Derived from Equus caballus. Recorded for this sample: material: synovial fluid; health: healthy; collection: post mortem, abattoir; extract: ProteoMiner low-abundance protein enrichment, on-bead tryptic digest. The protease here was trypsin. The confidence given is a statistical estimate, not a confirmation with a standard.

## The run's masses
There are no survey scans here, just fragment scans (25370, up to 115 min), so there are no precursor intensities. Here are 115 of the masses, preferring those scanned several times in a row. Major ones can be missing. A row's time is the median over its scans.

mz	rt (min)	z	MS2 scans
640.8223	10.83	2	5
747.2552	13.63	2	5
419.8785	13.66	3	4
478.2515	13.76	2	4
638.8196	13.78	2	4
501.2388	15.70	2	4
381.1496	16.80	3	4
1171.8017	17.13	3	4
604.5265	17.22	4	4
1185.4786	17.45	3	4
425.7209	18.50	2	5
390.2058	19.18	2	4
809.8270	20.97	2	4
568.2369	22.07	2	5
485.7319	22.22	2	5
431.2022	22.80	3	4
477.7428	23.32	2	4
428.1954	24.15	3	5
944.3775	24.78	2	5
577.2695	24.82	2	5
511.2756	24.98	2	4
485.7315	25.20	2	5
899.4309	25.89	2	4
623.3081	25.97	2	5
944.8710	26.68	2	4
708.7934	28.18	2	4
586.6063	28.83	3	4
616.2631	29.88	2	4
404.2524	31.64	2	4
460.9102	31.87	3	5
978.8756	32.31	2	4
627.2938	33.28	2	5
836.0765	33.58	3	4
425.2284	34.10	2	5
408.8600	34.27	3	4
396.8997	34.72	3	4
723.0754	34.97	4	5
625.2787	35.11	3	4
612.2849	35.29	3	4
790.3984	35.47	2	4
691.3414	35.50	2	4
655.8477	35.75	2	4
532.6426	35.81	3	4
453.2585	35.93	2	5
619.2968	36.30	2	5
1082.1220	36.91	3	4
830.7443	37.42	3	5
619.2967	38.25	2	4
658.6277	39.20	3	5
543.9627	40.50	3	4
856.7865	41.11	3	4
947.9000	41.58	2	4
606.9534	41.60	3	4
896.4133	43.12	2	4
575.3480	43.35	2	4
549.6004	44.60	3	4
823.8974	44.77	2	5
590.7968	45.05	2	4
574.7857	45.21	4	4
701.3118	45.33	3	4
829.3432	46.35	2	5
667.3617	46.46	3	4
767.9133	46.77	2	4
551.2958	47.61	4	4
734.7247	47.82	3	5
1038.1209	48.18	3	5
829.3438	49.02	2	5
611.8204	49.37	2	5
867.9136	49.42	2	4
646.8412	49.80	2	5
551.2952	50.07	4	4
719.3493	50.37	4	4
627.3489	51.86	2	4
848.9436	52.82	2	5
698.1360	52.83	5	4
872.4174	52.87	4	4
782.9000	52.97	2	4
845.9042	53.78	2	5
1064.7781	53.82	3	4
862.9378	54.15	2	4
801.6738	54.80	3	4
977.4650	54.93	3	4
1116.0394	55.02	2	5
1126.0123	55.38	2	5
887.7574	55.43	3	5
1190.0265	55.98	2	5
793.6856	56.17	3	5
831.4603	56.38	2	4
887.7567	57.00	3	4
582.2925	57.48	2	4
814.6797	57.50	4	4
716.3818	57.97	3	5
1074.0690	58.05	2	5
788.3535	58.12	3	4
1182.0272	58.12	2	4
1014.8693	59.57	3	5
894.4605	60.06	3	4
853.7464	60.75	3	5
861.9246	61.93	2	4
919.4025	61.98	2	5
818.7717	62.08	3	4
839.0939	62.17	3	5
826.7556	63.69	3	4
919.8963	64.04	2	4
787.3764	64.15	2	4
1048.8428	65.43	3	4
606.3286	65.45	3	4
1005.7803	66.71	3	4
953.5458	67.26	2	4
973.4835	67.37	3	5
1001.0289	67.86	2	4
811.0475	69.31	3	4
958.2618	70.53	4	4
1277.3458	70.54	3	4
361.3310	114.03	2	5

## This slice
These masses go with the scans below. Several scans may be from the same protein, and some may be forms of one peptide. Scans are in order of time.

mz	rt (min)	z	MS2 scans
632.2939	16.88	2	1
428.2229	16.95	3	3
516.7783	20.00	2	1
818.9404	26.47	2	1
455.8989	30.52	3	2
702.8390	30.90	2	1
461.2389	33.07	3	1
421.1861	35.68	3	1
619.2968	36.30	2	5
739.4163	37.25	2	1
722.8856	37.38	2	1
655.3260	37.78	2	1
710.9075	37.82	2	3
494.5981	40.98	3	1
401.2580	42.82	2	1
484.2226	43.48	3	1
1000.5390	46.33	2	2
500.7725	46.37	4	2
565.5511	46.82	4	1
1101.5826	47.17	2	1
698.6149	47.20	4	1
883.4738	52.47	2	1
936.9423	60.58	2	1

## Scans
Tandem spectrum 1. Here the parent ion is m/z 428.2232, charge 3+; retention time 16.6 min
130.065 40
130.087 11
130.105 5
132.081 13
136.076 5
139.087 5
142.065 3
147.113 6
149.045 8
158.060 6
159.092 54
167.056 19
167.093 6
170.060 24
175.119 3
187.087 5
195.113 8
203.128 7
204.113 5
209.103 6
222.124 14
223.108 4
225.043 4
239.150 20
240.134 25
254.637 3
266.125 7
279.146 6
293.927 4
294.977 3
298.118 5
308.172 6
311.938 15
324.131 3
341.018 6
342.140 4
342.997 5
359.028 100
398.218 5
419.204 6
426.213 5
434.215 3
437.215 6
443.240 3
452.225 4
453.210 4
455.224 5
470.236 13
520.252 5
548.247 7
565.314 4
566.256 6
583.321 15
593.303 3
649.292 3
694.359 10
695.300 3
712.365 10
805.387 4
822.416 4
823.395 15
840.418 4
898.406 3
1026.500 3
Likeliest peptide: QKWQELH[Carbamidomethyl]EK
Confidence: 0.65
Next best: QKWQELHE[Carbamidomethyl]K, 0.10
The doubt is over which residue is modified.
Protein: Apolipoprotein A-I (APOA1, A0A9L0RR06), if the peptide is right
Ions assigned for the first candidate: 147.113 y1; 470.236 y3; 583.321 y4; 712.365 y5; 840.418 y6; 1026.500 y7; 443.240 b3; 222.124 b3++; 130.087 y1-NH3; 452.225 y3-H2O; 453.210 y3-NH3; 565.314 y4-H2O; 694.359 y5-H2O; 822.416 y6-H2O; 823.395 y6-NH3; 239.150 b2-H2O; 240.134 b2-NH3; 426.213 b3-NH3; 419.204 internal ELH[Carbamidomethyl]-H2O; 437.215 internal ELH[Carbamidomethyl]; 566.256 internal ELH[Carbamidomethyl]E; 159.092 immonium W

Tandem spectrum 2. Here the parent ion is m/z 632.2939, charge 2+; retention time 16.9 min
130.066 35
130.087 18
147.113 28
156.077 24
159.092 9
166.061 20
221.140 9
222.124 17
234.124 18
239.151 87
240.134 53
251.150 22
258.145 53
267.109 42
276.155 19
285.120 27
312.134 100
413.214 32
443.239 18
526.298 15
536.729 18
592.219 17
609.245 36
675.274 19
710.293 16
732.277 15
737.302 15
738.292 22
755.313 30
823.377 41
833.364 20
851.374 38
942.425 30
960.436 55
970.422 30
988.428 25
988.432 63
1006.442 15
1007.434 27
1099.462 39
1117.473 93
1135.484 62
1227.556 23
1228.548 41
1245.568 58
Likeliest peptide: QKWQELHEK with a calcium ion in place of two protons (+37.947 Da) (unlocalised)
Confidence: 0.90
Protein: Apolipoprotein A-I (APOA1, A0A9L0RR06)
Ions assigned: 147.113 y1; 276.155 y2; 413.214 y3; 526.298 y4; 1007.434 y7; 443.239 b3; 738.292 b5; 851.374 b6; 988.432 b7; 1117.473 b8; 130.087 y1-NH3; 258.145 y2-H2O; 675.274 y5-H2O; 239.151 b2-H2O; 240.134 b2-NH3; 833.364 b6-H2O; 970.422 b7-H2O; 1099.462 b8-H2O; 710.293 a5; 823.377 a6; 960.436 a7; 251.150 internal LH; 267.109 internal HE; 159.092 immonium W

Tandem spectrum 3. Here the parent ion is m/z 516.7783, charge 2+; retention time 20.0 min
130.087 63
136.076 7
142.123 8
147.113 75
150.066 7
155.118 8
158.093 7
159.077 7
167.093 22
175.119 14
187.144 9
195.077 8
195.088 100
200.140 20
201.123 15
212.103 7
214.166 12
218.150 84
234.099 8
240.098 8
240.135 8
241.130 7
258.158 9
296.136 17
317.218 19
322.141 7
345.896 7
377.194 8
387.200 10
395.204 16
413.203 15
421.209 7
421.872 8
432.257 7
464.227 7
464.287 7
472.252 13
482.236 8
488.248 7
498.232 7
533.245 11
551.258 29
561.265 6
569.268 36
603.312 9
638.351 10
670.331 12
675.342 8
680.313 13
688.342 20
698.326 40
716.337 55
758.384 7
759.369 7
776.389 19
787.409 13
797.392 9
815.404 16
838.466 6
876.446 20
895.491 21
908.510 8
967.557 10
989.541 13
Likeliest peptide: HGTVSSFVAK
Confidence: 0.99
Protein: Fibulin-1 (FBLN1, A0A5F5PHD4)
Ions assigned: 147.113 y1; 218.150 y2; 317.218 y3; 464.287 y4; 638.351 y6; 838.466 y8; 895.491 y9; 195.088 b2; 296.136 b3; 395.204 b4; 482.236 b5; 569.268 b6; 716.337 b7; 815.404 b8; 130.087 y1-NH3; 200.140 y2-H2O; 201.123 y2-NH3; 377.194 b4-H2O; 464.227 b5-H2O; 551.258 b6-H2O; 698.326 b7-H2O; 797.392 b8-H2O; 167.093 a2; 688.342 a7; 787.409 a8; 159.077 internal GT; 322.141 internal SSF; 421.209 internal VSSF

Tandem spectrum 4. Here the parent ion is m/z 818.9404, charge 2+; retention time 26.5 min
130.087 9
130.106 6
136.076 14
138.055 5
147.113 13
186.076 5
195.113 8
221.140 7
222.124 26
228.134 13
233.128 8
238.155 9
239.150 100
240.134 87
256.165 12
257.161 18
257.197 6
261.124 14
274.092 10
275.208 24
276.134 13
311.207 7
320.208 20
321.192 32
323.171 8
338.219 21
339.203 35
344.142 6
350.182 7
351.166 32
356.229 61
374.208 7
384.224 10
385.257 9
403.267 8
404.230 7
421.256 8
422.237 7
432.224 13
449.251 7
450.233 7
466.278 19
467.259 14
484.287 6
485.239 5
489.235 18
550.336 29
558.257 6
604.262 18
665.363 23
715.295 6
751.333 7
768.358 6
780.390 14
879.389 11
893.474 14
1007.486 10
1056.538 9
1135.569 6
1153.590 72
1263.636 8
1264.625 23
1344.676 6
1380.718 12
Likeliest peptide: QKVQPYLDDFQKK
Confidence: 0.99
Protein: Apolipoprotein A-I (APOA1, A0A9L0RR06)
Ions assigned: 147.113 y1; 275.208 y2; 403.267 y3; 550.336 y4; 665.363 y5; 780.390 y6; 893.474 y7; 1056.538 y8; 1153.590 y9; 1380.718 y11; 257.161 b2; 356.229 b3; 484.287 b4; 130.087 y1-NH3; 257.197 y2-H2O; 385.257 y3-H2O; 1135.569 y9-H2O; 1263.636 y10-H2O; 1264.625 y10-NH3; 239.150 b2-H2O; 240.134 b2-NH3; 338.219 b3-H2O; 339.203 b3-NH3; 466.278 b4-H2O; 467.259 b4-NH3; 228.134 internal VQ; 233.128 internal PY-CO; 261.124 internal PY; 276.134 internal FQ; 374.208 internal PYL; 404.230 internal FQK; 489.235 internal PYLD; 604.262 internal PYLDD; 751.333 internal PYLDDF; 136.076 immonium Y

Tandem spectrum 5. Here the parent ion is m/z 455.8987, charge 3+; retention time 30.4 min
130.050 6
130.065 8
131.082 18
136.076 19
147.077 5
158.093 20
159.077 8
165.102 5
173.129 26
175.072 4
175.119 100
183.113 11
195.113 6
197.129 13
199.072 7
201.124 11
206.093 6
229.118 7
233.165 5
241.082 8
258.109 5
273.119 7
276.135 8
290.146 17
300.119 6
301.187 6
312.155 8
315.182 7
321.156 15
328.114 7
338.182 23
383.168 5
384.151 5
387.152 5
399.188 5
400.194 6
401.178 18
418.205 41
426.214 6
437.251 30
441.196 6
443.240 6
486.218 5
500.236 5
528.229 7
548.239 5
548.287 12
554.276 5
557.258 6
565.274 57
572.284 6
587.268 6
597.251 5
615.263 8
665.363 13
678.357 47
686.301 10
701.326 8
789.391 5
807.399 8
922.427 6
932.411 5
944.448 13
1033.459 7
Likeliest peptide: KWQEEVEVYR
Confidence: 0.99
Protein: Apolipoprotein A-I (APOA1, A0A9L0RR06)
Ions assigned: 175.119 y1; 338.182 y2; 437.251 y3; 665.363 y5; 315.182 b2; 158.093 b2++; 443.240 b3; 572.284 b4; 701.326 b5; 321.156 y2-NH3; 548.287 y4-H2O; 426.214 b3-NH3; 554.276 b4-H2O; 387.152 internal QEE; 486.218 internal QEEV; 136.076 immonium Y

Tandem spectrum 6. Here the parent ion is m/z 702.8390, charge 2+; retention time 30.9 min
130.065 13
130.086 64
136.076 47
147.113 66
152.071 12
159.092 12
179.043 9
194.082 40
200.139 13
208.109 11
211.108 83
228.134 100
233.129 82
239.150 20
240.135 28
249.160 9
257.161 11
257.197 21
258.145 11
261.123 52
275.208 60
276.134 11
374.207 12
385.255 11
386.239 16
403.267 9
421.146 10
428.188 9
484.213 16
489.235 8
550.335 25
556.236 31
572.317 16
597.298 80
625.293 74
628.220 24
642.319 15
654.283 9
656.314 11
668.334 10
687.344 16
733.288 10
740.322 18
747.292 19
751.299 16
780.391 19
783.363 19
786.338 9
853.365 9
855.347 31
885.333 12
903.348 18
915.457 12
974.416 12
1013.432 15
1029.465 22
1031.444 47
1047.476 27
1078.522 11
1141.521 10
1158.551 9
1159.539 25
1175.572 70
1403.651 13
Likeliest peptide: no reliable match

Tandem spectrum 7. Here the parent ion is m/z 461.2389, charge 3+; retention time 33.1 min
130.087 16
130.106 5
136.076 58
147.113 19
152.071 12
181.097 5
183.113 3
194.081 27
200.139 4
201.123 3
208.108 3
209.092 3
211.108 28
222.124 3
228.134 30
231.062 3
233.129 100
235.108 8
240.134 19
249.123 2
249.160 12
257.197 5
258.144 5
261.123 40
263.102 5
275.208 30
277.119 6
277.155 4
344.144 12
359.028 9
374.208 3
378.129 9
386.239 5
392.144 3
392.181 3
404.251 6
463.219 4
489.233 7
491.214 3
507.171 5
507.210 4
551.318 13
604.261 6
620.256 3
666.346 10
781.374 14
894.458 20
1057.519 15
Likeliest peptide: VQPYLDDFQ[Deamidated]KK
Confidence: 0.99
Protein: Apolipoprotein A-I (APOA1, A0A9L0RR06)
Ions assigned: 147.113 y1; 275.208 y2; 404.251 y3; 551.318 y4; 666.346 y5; 781.374 y6; 894.458 y7; 1057.519 y8; 228.134 b2; 130.087 y1-NH3; 257.197 y2-H2O; 386.239 y3-H2O; 211.108 b2-NH3; 200.139 a2; 231.062 internal DD; 233.129 internal PY-CO; 235.108 internal DF-CO; 249.123 internal FQ[Deamidated]-CO; 249.160 internal YL-CO; 258.144 internal Q[Deamidated]K; 261.123 internal PY; 263.102 internal DF; 277.119 internal FQ[Deamidated]; 277.155 internal YL; 344.144 internal LDD; 374.208 internal PYL; 378.129 internal DDF; 392.144 internal DFQ[Deamidated]; 392.181 internal YLD; 489.233 internal PYLD; 491.214 internal LDDF; 507.171 internal DDFQ[Deamidated]; 507.210 internal YLDD; 604.261 internal PYLDD; 136.076 immonium Y

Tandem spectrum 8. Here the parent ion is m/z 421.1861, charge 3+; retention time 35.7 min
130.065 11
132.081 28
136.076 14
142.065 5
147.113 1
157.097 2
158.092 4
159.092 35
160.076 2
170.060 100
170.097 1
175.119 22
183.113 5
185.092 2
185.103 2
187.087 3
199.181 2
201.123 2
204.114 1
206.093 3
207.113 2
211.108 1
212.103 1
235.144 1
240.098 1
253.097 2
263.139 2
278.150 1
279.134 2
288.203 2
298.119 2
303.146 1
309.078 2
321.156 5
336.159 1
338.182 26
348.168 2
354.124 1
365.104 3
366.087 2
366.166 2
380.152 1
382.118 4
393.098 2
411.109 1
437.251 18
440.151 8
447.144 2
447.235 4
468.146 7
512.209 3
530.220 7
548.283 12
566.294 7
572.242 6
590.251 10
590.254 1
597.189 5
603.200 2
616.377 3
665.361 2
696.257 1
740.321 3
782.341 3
Compared with scan 5, this peptide measures about 104.14 Da lighter. The peaks in common include scan 5's y1, y2, y3 and y5. Shifted by that mass: that scan's b4 to 468.146 (b3 here), b5 to 597.189 (b4 here).
Likeliest peptide: WQEEVEVYR plus an aluminium ion in place of three protons (+23.958 Da), site not determined
Confidence: 0.90
Protein: Apolipoprotein A-I (APOA1, A0A9L0RR06)
Ions assigned: 175.119 y1; 338.182 y2; 437.251 y3; 566.294 y4; 665.361 y5; 468.146 b3; 597.189 b4; 696.257 b5; 158.092 y1-NH3; 321.156 y2-NH3; 548.283 y4-H2O; 298.119 b2-NH3; 440.151 a3; 382.118 internal E[Cation:Al]EV; 393.098 internal QE[Cation:Al]E-H2O; 411.109 internal QE[Cation:Al]E; 136.076 immonium Y; 159.092 immonium W

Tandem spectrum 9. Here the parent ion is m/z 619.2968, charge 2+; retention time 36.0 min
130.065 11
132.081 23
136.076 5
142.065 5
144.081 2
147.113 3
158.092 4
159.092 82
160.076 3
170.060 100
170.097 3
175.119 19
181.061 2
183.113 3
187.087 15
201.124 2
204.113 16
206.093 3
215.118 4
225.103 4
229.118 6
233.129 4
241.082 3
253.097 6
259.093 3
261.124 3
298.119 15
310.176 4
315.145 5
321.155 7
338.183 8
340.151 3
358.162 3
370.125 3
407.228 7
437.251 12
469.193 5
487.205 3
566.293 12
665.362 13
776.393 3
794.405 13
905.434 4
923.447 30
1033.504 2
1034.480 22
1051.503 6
Compared with scan 8, the neutral mass is about 23.96 Da lighter. The peaks in common include scan 8's y1, y2, y3, y4 and y5.
Likeliest peptide: WQEEVEVYR
Confidence: 0.99
Protein: Apolipoprotein A-I (APOA1, A0A9L0RR06)
Ions assigned: 175.119 y1; 338.183 y2; 437.251 y3; 566.293 y4; 665.362 y5; 794.405 y6; 923.447 y7; 1051.503 y8; 315.145 b2; 158.092 y1-NH3; 321.155 y2-NH3; 776.393 y6-H2O; 905.434 y7-H2O; 1033.504 y8-H2O; 1034.480 y8-NH3; 298.119 b2-NH3; 201.124 internal EV-CO; 229.118 internal EV; 241.082 internal EE-H2O; 259.093 internal EE; 340.151 internal EEV-H2O; 358.162 internal EEV; 487.205 internal EEVE; 136.076 immonium Y; 159.092 immonium W

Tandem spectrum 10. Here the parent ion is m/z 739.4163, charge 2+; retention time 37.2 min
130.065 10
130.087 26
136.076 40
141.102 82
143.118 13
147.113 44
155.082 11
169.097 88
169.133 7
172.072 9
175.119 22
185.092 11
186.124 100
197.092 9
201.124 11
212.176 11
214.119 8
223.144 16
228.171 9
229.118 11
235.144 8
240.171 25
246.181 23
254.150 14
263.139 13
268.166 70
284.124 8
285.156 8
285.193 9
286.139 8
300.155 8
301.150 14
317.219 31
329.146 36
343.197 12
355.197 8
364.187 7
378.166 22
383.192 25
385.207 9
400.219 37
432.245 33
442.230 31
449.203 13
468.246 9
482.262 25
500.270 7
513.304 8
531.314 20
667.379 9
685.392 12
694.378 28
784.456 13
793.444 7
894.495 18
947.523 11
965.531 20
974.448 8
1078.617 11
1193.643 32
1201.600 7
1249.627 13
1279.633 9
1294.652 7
Likeliest peptide: [Carbamidomethyl]-VKDLATVYVDAVK
Confidence: 0.70
Protein: Apolipoprotein A-I (APOA1, A0A9L0RR06), if the peptide is right
Ions assigned: 147.113 y1; 246.181 y2; 317.219 y3; 432.245 y4; 531.314 y5; 694.378 y6; 793.444 y7; 894.495 y8; 965.531 y9; 1078.617 y10; 1193.643 y11; 285.193 b2; 400.219 b3; 513.304 b4; 685.392 b6; 343.197 b6++; 784.456 b7; 947.523 b8; 130.087 y1-NH3; 228.171 y2-H2O; 268.166 b2-NH3; 383.192 b3-NH3; 667.379 b6-H2O; 201.124 internal TV; 229.118 internal DL; 235.144 internal VY-CO; 263.139 internal VY; 286.139 internal VDA; 300.155 internal DLA; 364.187 internal TVY; 378.166 internal YVD; 385.207 internal VDAV; 449.203 internal YVDA; 136.076 immonium Y

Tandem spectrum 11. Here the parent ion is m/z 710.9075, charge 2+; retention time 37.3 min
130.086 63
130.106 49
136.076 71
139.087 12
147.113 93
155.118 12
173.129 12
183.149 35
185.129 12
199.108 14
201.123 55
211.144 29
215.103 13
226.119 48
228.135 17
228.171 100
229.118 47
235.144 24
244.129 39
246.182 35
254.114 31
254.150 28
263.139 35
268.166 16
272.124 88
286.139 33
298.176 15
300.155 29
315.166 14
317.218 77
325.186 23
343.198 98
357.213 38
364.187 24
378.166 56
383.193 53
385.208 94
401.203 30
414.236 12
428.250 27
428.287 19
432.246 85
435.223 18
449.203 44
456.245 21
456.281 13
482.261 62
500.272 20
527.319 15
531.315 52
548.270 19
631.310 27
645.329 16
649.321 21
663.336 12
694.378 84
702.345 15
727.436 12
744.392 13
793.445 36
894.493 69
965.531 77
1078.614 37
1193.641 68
Likeliest peptide: VKDLATVYVDAVK
Confidence: 0.99
Protein: Apolipoprotein A-I (APOA1, A0A9L0RR06)
Ions assigned: 147.113 y1; 246.182 y2; 317.218 y3; 432.246 y4; 531.315 y5; 694.378 y6; 793.445 y7; 894.493 y8; 965.531 y9; 1078.614 y10; 1193.641 y11; 228.171 b2; 343.198 b3; 456.281 b4; 527.319 b5; 727.436 b7; 130.086 y1-NH3; 414.236 y4-H2O; 211.144 b2-NH3; 325.186 b3-H2O; 428.287 a4; 173.129 internal TV-CO; 185.129 internal LA; 201.123 internal TV; 215.103 internal VD; 229.118 internal DL; 235.144 internal VY-CO; 244.129 internal KD; 263.139 internal VY; 286.139 internal VDA; 300.155 internal DLA; 357.213 internal KDL; 364.187 internal TVY; 378.166 internal YVD; 385.208 internal VDAV; 401.203 internal DLAT; 428.250 internal KDLA; 435.223 internal ATVY; 449.203 internal YVDA; 136.076 immonium Y

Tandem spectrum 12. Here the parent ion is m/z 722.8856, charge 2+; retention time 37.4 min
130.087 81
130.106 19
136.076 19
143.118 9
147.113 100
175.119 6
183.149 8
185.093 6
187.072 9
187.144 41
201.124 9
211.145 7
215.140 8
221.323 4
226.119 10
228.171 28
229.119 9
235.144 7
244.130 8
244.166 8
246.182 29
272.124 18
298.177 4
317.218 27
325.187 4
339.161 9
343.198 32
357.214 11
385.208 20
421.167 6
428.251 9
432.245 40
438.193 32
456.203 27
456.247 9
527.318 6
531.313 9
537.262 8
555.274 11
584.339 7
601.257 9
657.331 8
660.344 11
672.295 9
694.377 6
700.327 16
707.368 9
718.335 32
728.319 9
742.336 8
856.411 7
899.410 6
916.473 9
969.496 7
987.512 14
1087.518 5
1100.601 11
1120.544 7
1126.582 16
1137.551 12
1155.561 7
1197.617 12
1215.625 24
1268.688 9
Compared with scan 11, this peptide measures about 23.96 Da heavier. The peaks in common include that scan's b2, b3, b5, y1, y2 and y3. Moved by the same mass: that scan's y4 to 456.203, y5 to 555.274, y6 to 718.335.
Likeliest peptide: VKDLATVYVDAVK + an aluminium ion in place of three protons (+23.958 Da) (site open)
Confidence: 0.90
Protein: Apolipoprotein A-I (APOA1, A0A9L0RR06)
Ions assigned: 147.113 y1; 246.182 y2; 317.218 y3; 456.203 y4; 555.274 y5; 718.335 y6; 228.171 b2; 343.198 b3; 527.318 b5; 130.087 y1-NH3; 438.193 y4-H2O; 537.262 y5-H2O; 700.327 y6-H2O; 211.145 b2-NH3; 325.187 b3-H2O; 201.124 internal TV; 229.119 internal DL; 244.130 internal KD; 357.214 internal KDL; 428.251 internal KDLA; 136.076 immonium Y

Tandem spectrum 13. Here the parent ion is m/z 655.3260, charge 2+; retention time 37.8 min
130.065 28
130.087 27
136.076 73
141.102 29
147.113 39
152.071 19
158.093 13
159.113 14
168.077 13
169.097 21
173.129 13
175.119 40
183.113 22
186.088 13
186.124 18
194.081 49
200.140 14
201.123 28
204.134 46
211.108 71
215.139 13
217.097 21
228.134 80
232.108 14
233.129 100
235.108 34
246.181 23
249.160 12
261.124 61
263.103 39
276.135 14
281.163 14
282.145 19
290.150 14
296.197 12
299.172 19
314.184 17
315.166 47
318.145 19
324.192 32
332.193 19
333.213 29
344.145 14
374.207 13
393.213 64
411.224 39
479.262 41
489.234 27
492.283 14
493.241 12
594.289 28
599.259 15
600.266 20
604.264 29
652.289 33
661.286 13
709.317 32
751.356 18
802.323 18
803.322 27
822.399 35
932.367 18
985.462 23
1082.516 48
Likeliest peptide: unassigned

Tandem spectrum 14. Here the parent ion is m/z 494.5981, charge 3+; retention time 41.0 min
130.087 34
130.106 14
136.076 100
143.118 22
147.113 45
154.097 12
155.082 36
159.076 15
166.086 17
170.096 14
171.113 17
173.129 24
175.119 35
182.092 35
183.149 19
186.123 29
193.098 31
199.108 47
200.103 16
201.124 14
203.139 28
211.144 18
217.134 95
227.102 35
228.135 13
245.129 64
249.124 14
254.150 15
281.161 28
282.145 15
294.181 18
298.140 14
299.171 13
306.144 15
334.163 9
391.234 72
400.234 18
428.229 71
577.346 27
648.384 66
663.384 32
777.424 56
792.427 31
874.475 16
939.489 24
Likeliest peptide: QAVFPFESGKPFK
Confidence: 0.99
Protein: Galectin (LGALS3, A0A3Q2GXQ7)
Ions assigned: 147.113 y1; 294.181 y2; 391.234 y3; 663.384 y6; 792.427 y7; 939.489 y8; 200.103 b2; 299.171 b3; 130.087 y1-NH3; 182.092 b2-H2O; 281.161 b3-H2O; 282.145 b3-NH3; 428.229 b4-H2O

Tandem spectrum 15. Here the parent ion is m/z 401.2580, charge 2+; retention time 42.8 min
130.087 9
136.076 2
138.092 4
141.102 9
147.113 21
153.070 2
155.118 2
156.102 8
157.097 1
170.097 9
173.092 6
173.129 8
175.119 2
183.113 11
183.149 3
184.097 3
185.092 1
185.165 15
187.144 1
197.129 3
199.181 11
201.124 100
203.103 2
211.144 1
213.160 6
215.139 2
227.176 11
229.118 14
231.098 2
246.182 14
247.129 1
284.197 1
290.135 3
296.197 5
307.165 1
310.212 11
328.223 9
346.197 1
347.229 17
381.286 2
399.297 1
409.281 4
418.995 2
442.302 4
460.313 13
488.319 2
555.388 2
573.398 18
Likeliest peptide: DLLLTVK
Confidence: 0.98
Protein: Fibulin-1 (FBLN1, A0A5F5PHD4)
Ions assigned: 147.113 y1; 246.182 y2; 347.229 y3; 460.313 y4; 573.398 y5; 229.118 b2; 130.087 y1-NH3; 442.302 y4-H2O; 555.388 y5-H2O; 201.124 a2; 187.144 internal LT-CO; 197.129 internal LT-H2O; 199.181 internal LL-CO; 215.139 internal LT; 227.176 internal LL; 310.212 internal LLT-H2O; 328.223 internal LLT

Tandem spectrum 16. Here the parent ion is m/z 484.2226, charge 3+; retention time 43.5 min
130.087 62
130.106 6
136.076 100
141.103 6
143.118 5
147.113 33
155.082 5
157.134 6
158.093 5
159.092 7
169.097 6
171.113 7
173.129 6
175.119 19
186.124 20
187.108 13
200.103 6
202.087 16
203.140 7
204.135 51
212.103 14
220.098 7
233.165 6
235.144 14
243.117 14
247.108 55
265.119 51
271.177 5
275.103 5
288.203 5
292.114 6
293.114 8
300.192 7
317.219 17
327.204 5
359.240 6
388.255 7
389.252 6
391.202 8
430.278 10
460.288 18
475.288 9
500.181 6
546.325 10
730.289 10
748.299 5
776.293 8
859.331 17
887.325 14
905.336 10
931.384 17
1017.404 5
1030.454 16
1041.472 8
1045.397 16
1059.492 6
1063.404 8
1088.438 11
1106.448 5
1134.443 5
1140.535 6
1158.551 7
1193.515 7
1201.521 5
Likeliest peptide: EYVAQFEASALGK with a calcium ion in place of two protons (+37.947 Da) (unlocalised)
Confidence: 0.90
Protein: Apolipoprotein A-I (APOA1, A0A9L0RR06)
Ions assigned: 147.113 y1; 204.135 y2; 317.219 y3; 388.255 y4; 475.288 y5; 546.325 y6; 1158.551 y11; 293.114 b2; 905.336 b7; 1063.404 b9; 1134.443 b10; 130.087 y1-NH3; 186.124 y2-H2O; 187.108 y2-NH3; 300.192 y3-NH3; 1041.472 y10-H2O; 1140.535 y11-H2O; 275.103 b2-H2O; 887.325 b7-H2O; 1045.397 b9-H2O; 265.119 a2; 1106.448 a10; 143.118 internal VA-CO; 171.113 internal VA; 200.103 internal AQ; 136.076 immonium Y

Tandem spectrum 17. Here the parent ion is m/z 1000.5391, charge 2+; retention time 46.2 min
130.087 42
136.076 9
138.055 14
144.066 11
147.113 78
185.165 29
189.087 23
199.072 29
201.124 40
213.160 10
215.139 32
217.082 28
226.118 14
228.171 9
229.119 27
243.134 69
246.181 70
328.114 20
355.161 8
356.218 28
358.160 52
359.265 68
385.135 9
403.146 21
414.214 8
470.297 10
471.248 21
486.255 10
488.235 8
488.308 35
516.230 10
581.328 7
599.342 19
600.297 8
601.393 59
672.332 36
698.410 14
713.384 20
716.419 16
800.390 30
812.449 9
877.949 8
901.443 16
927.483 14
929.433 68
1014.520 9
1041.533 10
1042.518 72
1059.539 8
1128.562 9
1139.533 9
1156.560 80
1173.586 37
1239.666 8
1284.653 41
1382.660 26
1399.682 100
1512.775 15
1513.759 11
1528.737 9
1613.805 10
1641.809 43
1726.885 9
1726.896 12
Likeliest peptide: DTEGLRQELNKDLELVK
Confidence: 0.99
Protein: Apolipoprotein A-I (APOA1, A0A9L0RR06)
Ions assigned: 147.113 y1; 246.181 y2; 359.265 y3; 488.308 y4; 601.393 y5; 716.419 y6; 217.082 b2; 403.146 b4; 516.230 b5; 672.332 b6; 800.390 b7; 929.433 b8; 1042.518 b9; 1156.560 b10; 1284.653 b11; 1399.682 b12; 1512.775 b13; 1641.809 b14; 877.949 b15++; 927.483 b16++; 130.087 y1-NH3; 228.171 y2-H2O; 470.297 y4-H2O; 698.410 y6-H2O; 199.072 b2-H2O; 328.114 b3-H2O; 385.135 b4-H2O; 1139.533 b10-NH3; 1382.660 b12-NH3; 189.087 a2; 488.235 a5; 901.443 a8; 1014.520 a9; 1128.562 a10; 1613.805 a14; 185.165 internal LV-CO; 201.124 internal DL-CO; 213.160 internal LV; 215.139 internal EL-CO; 229.119 internal DL; 243.134 internal EL; 356.218 internal LEL; 358.160 internal DLE; 471.248 internal DLEL; 486.255 internal KDLE

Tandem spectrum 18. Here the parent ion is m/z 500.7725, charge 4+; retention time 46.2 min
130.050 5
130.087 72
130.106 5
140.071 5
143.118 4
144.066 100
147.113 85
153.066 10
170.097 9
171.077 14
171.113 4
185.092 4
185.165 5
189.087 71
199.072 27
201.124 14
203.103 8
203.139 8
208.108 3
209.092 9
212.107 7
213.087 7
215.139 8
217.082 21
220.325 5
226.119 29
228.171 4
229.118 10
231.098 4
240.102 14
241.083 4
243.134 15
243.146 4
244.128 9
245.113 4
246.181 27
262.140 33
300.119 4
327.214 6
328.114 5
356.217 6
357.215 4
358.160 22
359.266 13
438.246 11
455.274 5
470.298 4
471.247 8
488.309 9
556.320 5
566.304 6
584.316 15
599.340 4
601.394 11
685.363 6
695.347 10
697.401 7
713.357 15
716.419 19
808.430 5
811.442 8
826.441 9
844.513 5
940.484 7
The same neutral mass as scan 17, in a different charge state and at about the same time. The peaks in common include that scan's b2, y1, y2, y3, y4, y5 and y6.
Likeliest peptide: DTEGLRQELNKDLELVK
Confidence: 0.99
Protein: Apolipoprotein A-I (APOA1, A0A9L0RR06)
Ions assigned: 147.113 y1; 246.181 y2; 359.266 y3; 488.309 y4; 601.394 y5; 716.419 y6; 844.513 y7; 217.082 b2; 130.087 y1-NH3; 228.171 y2-H2O; 470.298 y4-H2O; 199.072 b2-H2O; 328.114 b3-H2O; 189.087 a2; 143.118 internal GL-CO; 171.113 internal GL; 201.124 internal DL-CO; 203.103 internal TE-CO; 213.087 internal TE-H2O; 215.139 internal EL-CO; 229.118 internal DL; 231.098 internal TE; 243.134 internal EL; 243.146 internal NK; 244.128 internal KD; 327.214 internal GLR; 356.217 internal LEL; 357.215 internal KDL; 358.160 internal DLE; 455.274 internal GLRQ; 471.247 internal DLEL

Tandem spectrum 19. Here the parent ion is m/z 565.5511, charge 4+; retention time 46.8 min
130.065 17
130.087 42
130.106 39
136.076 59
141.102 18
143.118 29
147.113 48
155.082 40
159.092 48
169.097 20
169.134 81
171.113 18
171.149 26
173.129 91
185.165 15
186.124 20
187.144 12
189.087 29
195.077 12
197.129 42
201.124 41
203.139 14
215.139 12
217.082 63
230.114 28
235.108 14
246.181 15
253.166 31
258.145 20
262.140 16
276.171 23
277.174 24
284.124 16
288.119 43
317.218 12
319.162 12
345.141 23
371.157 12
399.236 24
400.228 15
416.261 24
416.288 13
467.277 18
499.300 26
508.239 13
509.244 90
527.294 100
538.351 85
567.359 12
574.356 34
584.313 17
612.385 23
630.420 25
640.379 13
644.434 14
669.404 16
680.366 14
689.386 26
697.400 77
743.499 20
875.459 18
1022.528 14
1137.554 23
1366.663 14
Likeliest peptide: LREQLGPVTQDFWDK[Carbamidomethyl]LEK
Confidence: 0.65
Protein: Apolipoprotein A-I (APOA1, A0A9L0RR06), if the peptide is right
Ions assigned: 147.113 y1; 574.356 y4; 689.386 y5; 875.459 y6; 1022.528 y7; 1137.554 y8; 1366.663 y10; 399.236 b3; 527.294 b4; 640.379 b5; 697.400 b6; 130.087 y1-NH3; 258.145 y2-H2O; 253.166 b2-NH3; 499.300 a4; 612.385 a5; 669.404 a6; 345.141 internal TQD; 159.092 immonium W

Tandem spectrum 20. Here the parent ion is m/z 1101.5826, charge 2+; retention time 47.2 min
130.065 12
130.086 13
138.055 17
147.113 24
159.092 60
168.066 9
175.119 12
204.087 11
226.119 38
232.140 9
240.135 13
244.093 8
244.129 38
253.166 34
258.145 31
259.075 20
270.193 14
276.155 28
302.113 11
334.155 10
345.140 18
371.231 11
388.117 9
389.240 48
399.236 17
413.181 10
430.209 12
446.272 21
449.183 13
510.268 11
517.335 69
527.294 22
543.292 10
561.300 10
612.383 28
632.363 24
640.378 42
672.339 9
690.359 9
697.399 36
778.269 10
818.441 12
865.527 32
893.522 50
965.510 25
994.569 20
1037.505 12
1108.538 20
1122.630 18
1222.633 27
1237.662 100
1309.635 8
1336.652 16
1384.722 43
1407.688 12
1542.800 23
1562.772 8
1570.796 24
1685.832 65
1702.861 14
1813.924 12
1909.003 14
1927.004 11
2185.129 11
Likeliest peptide: LREQLGPVTQDFWDKLEK
Confidence: 0.99
Protein: Apolipoprotein A-I (APOA1, A0A9L0RR06)
Ions assigned: 147.113 y1; 276.155 y2; 389.240 y3; 517.335 y4; 632.363 y5; 818.441 y6; 965.510 y7; 1309.635 y10; 270.193 b2; 399.236 b3; 527.294 b4; 640.378 b5; 697.399 b6; 893.522 b8; 994.569 b9; 1122.630 b10; 1237.662 b11; 1384.722 b12; 1570.796 b13; 1685.832 b14; 1813.924 b15; 1927.004 b16; 130.086 y1-NH3; 258.145 y2-H2O; 371.231 y3-H2O; 253.166 b2-NH3; 510.268 b4-NH3; 1909.003 b16-H2O; 612.383 a5; 865.527 a8; 1542.800 a13; 244.093 internal QD; 244.129 internal DK; 302.113 internal WD; 334.155 internal FW; 345.140 internal TQD; 430.209 internal WDK; 449.183 internal DFW; 543.292 internal WDKL; 159.092 immonium W

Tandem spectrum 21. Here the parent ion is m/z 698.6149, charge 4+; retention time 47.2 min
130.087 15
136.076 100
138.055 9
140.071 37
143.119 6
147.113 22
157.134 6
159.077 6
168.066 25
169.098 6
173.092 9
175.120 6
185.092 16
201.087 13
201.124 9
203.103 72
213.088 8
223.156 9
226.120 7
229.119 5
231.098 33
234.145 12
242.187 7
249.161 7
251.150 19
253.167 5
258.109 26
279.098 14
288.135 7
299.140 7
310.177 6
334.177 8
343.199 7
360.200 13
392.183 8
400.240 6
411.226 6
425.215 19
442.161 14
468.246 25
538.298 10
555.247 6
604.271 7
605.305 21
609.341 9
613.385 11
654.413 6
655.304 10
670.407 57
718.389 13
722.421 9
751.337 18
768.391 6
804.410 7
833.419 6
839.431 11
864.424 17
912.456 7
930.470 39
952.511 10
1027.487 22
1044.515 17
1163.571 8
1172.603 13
Likeliest peptide: TESSIHLALYYDLIKNPDIHGTYK
Confidence: 0.99
Protein: Serpin family F member 1 (SERPINF1, A0A9L0TIY3)
Ions assigned: 147.113 y1; 310.177 y2; 411.226 y3; 468.246 y4; 605.305 y5; 718.389 y6; 833.419 y7; 930.470 y8; 1044.515 y9; 1172.603 y10; 231.098 b2; 655.304 b6; 768.391 b7; 839.431 b8; 952.511 b9; 130.087 y1-NH3; 912.456 y8-H2O; 1027.487 y9-NH3; 213.088 b2-H2O; 203.103 a2; 159.077 internal GT; 201.124 internal SI; 223.156 internal IH-CO; 229.119 internal DL; 242.187 internal IK; 251.150 internal IH; 279.098 internal YD; 392.183 internal YDL; 425.215 internal SSIH; 442.161 internal YYD; 555.247 internal LYYD; 136.076 immonium Y

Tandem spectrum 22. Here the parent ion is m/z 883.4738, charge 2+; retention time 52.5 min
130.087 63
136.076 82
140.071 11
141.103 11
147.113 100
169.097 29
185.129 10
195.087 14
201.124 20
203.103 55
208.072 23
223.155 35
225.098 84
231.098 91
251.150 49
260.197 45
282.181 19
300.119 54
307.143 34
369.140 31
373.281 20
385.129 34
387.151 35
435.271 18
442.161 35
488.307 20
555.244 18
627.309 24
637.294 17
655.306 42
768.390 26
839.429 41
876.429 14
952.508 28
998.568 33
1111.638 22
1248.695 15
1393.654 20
Against scan 21, the neutral mass is about 1025.50 Da lighter. Shared peaks include that scan's b2, b6, b7, b8, b9 and y1.
Likeliest peptide: TESSIHLALYYDLIK
Confidence: 0.99
Protein: Serpin family F member 1 (SERPINF1, A0A9L0TIY3)
Ions assigned: 147.113 y1; 260.197 y2; 373.281 y3; 488.307 y4; 998.568 y8; 1111.638 y9; 1248.695 y10; 231.098 b2; 655.306 b6; 768.390 b7; 839.429 b8; 952.508 b9; 1393.654 b12; 130.087 y1-NH3; 300.119 b3-H2O; 387.151 b4-H2O; 637.294 b6-H2O; 203.103 a2; 627.309 a6; 185.129 internal LA; 201.124 internal SI; 223.155 internal IH-CO; 251.150 internal IH; 435.271 internal IHLA; 442.161 internal YYD; 555.244 internal LYYD; 136.076 immonium Y

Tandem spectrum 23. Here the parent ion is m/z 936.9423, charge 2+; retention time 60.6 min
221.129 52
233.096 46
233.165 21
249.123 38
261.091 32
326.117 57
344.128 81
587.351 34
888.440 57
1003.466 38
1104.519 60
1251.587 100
Likeliest peptide: EMTFIFTDGEDEVLAR
Confidence: 0.90
Protein: O-fucosylpeptide 3-beta-N-acetylglucosaminyltransferase (LFNG, A0A3Q2LTJ8)
Ions assigned: 587.351 y5; 888.440 y8; 1003.466 y9; 1104.519 y10; 1251.587 y11; 261.091 b2; 344.128 b3-H2O; 233.096 a2; 221.129 internal TF-CO; 249.123 internal TF

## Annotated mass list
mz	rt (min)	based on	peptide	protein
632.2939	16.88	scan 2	QKWQELHEK and a calcium ion in place of two protons (+37.947 Da), position not fixed by the fragments	APOA1
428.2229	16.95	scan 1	QKWQELH[Carbamidomethyl]EK (uncertain)	APOA1, if the peptide is right
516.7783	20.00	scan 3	HGTVSSFVAK	FBLN1
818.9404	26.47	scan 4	QKVQPYLDDFQKK	APOA1
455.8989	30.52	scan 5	KWQEEVEVYR	APOA1
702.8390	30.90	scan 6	not assigned	-
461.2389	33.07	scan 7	VQPYLDDFQ[Deamidated]KK	APOA1
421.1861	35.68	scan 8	WQEEVEVYR with an aluminium ion in place of three protons (+23.958 Da) (unlocalised)	APOA1
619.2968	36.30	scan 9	WQEEVEVYR	APOA1
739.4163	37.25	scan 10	[Carbamidomethyl]-VKDLATVYVDAVK (uncertain)	APOA1, if the peptide is right
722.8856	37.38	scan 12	VKDLATVYVDAVK and an aluminium ion in place of three protons (+23.958 Da), position not fixed by the fragments	APOA1
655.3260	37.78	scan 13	not assigned	-
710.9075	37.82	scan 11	VKDLATVYVDAVK	APOA1
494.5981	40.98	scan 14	QAVFPFESGKPFK	LGALS3
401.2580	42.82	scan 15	DLLLTVK	FBLN1
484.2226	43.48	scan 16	EYVAQFEASALGK plus a calcium ion in place of two protons (+37.947 Da), site not determined	APOA1
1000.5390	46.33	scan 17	DTEGLRQELNKDLELVK	APOA1
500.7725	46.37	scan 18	DTEGLRQELNKDLELVK	APOA1
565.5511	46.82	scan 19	LREQLGPVTQDFWDK[Carbamidomethyl]LEK (uncertain)	APOA1, if the peptide is right
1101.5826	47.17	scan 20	LREQLGPVTQDFWDKLEK	APOA1
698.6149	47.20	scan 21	TESSIHLALYYDLIKNPDIHGTYK	SERPINF1
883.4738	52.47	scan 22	TESSIHLALYYDLIK	SERPINF1
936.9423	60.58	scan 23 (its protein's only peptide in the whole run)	EMTFIFTDGEDEVLAR	LFNG (rests on one peptide)

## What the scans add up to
- Scans 2, 4, 5, 7, 8, 9, 11, 12, 16, 17, 18 and 20: 9 peptides of Apolipoprotein A-I (APOA1, A0A9L0RR06). These scans cover residues 34-46, 51-63 and 83-148 of its 251 residues. Scans 1, 10 and 19 may belong here too.
- Scans 3 and 15: 2 peptides of Fibulin-1 (FBLN1, A0A5F5PHD4). These scans cover residues 656-662 and 668-677 of its 686 residues.
- Scans 21 and 22: 2 peptides of Serpin family F member 1 (SERPINF1, A0A9L0TIY3). These scans cover residues 109-132 of its 426 residues.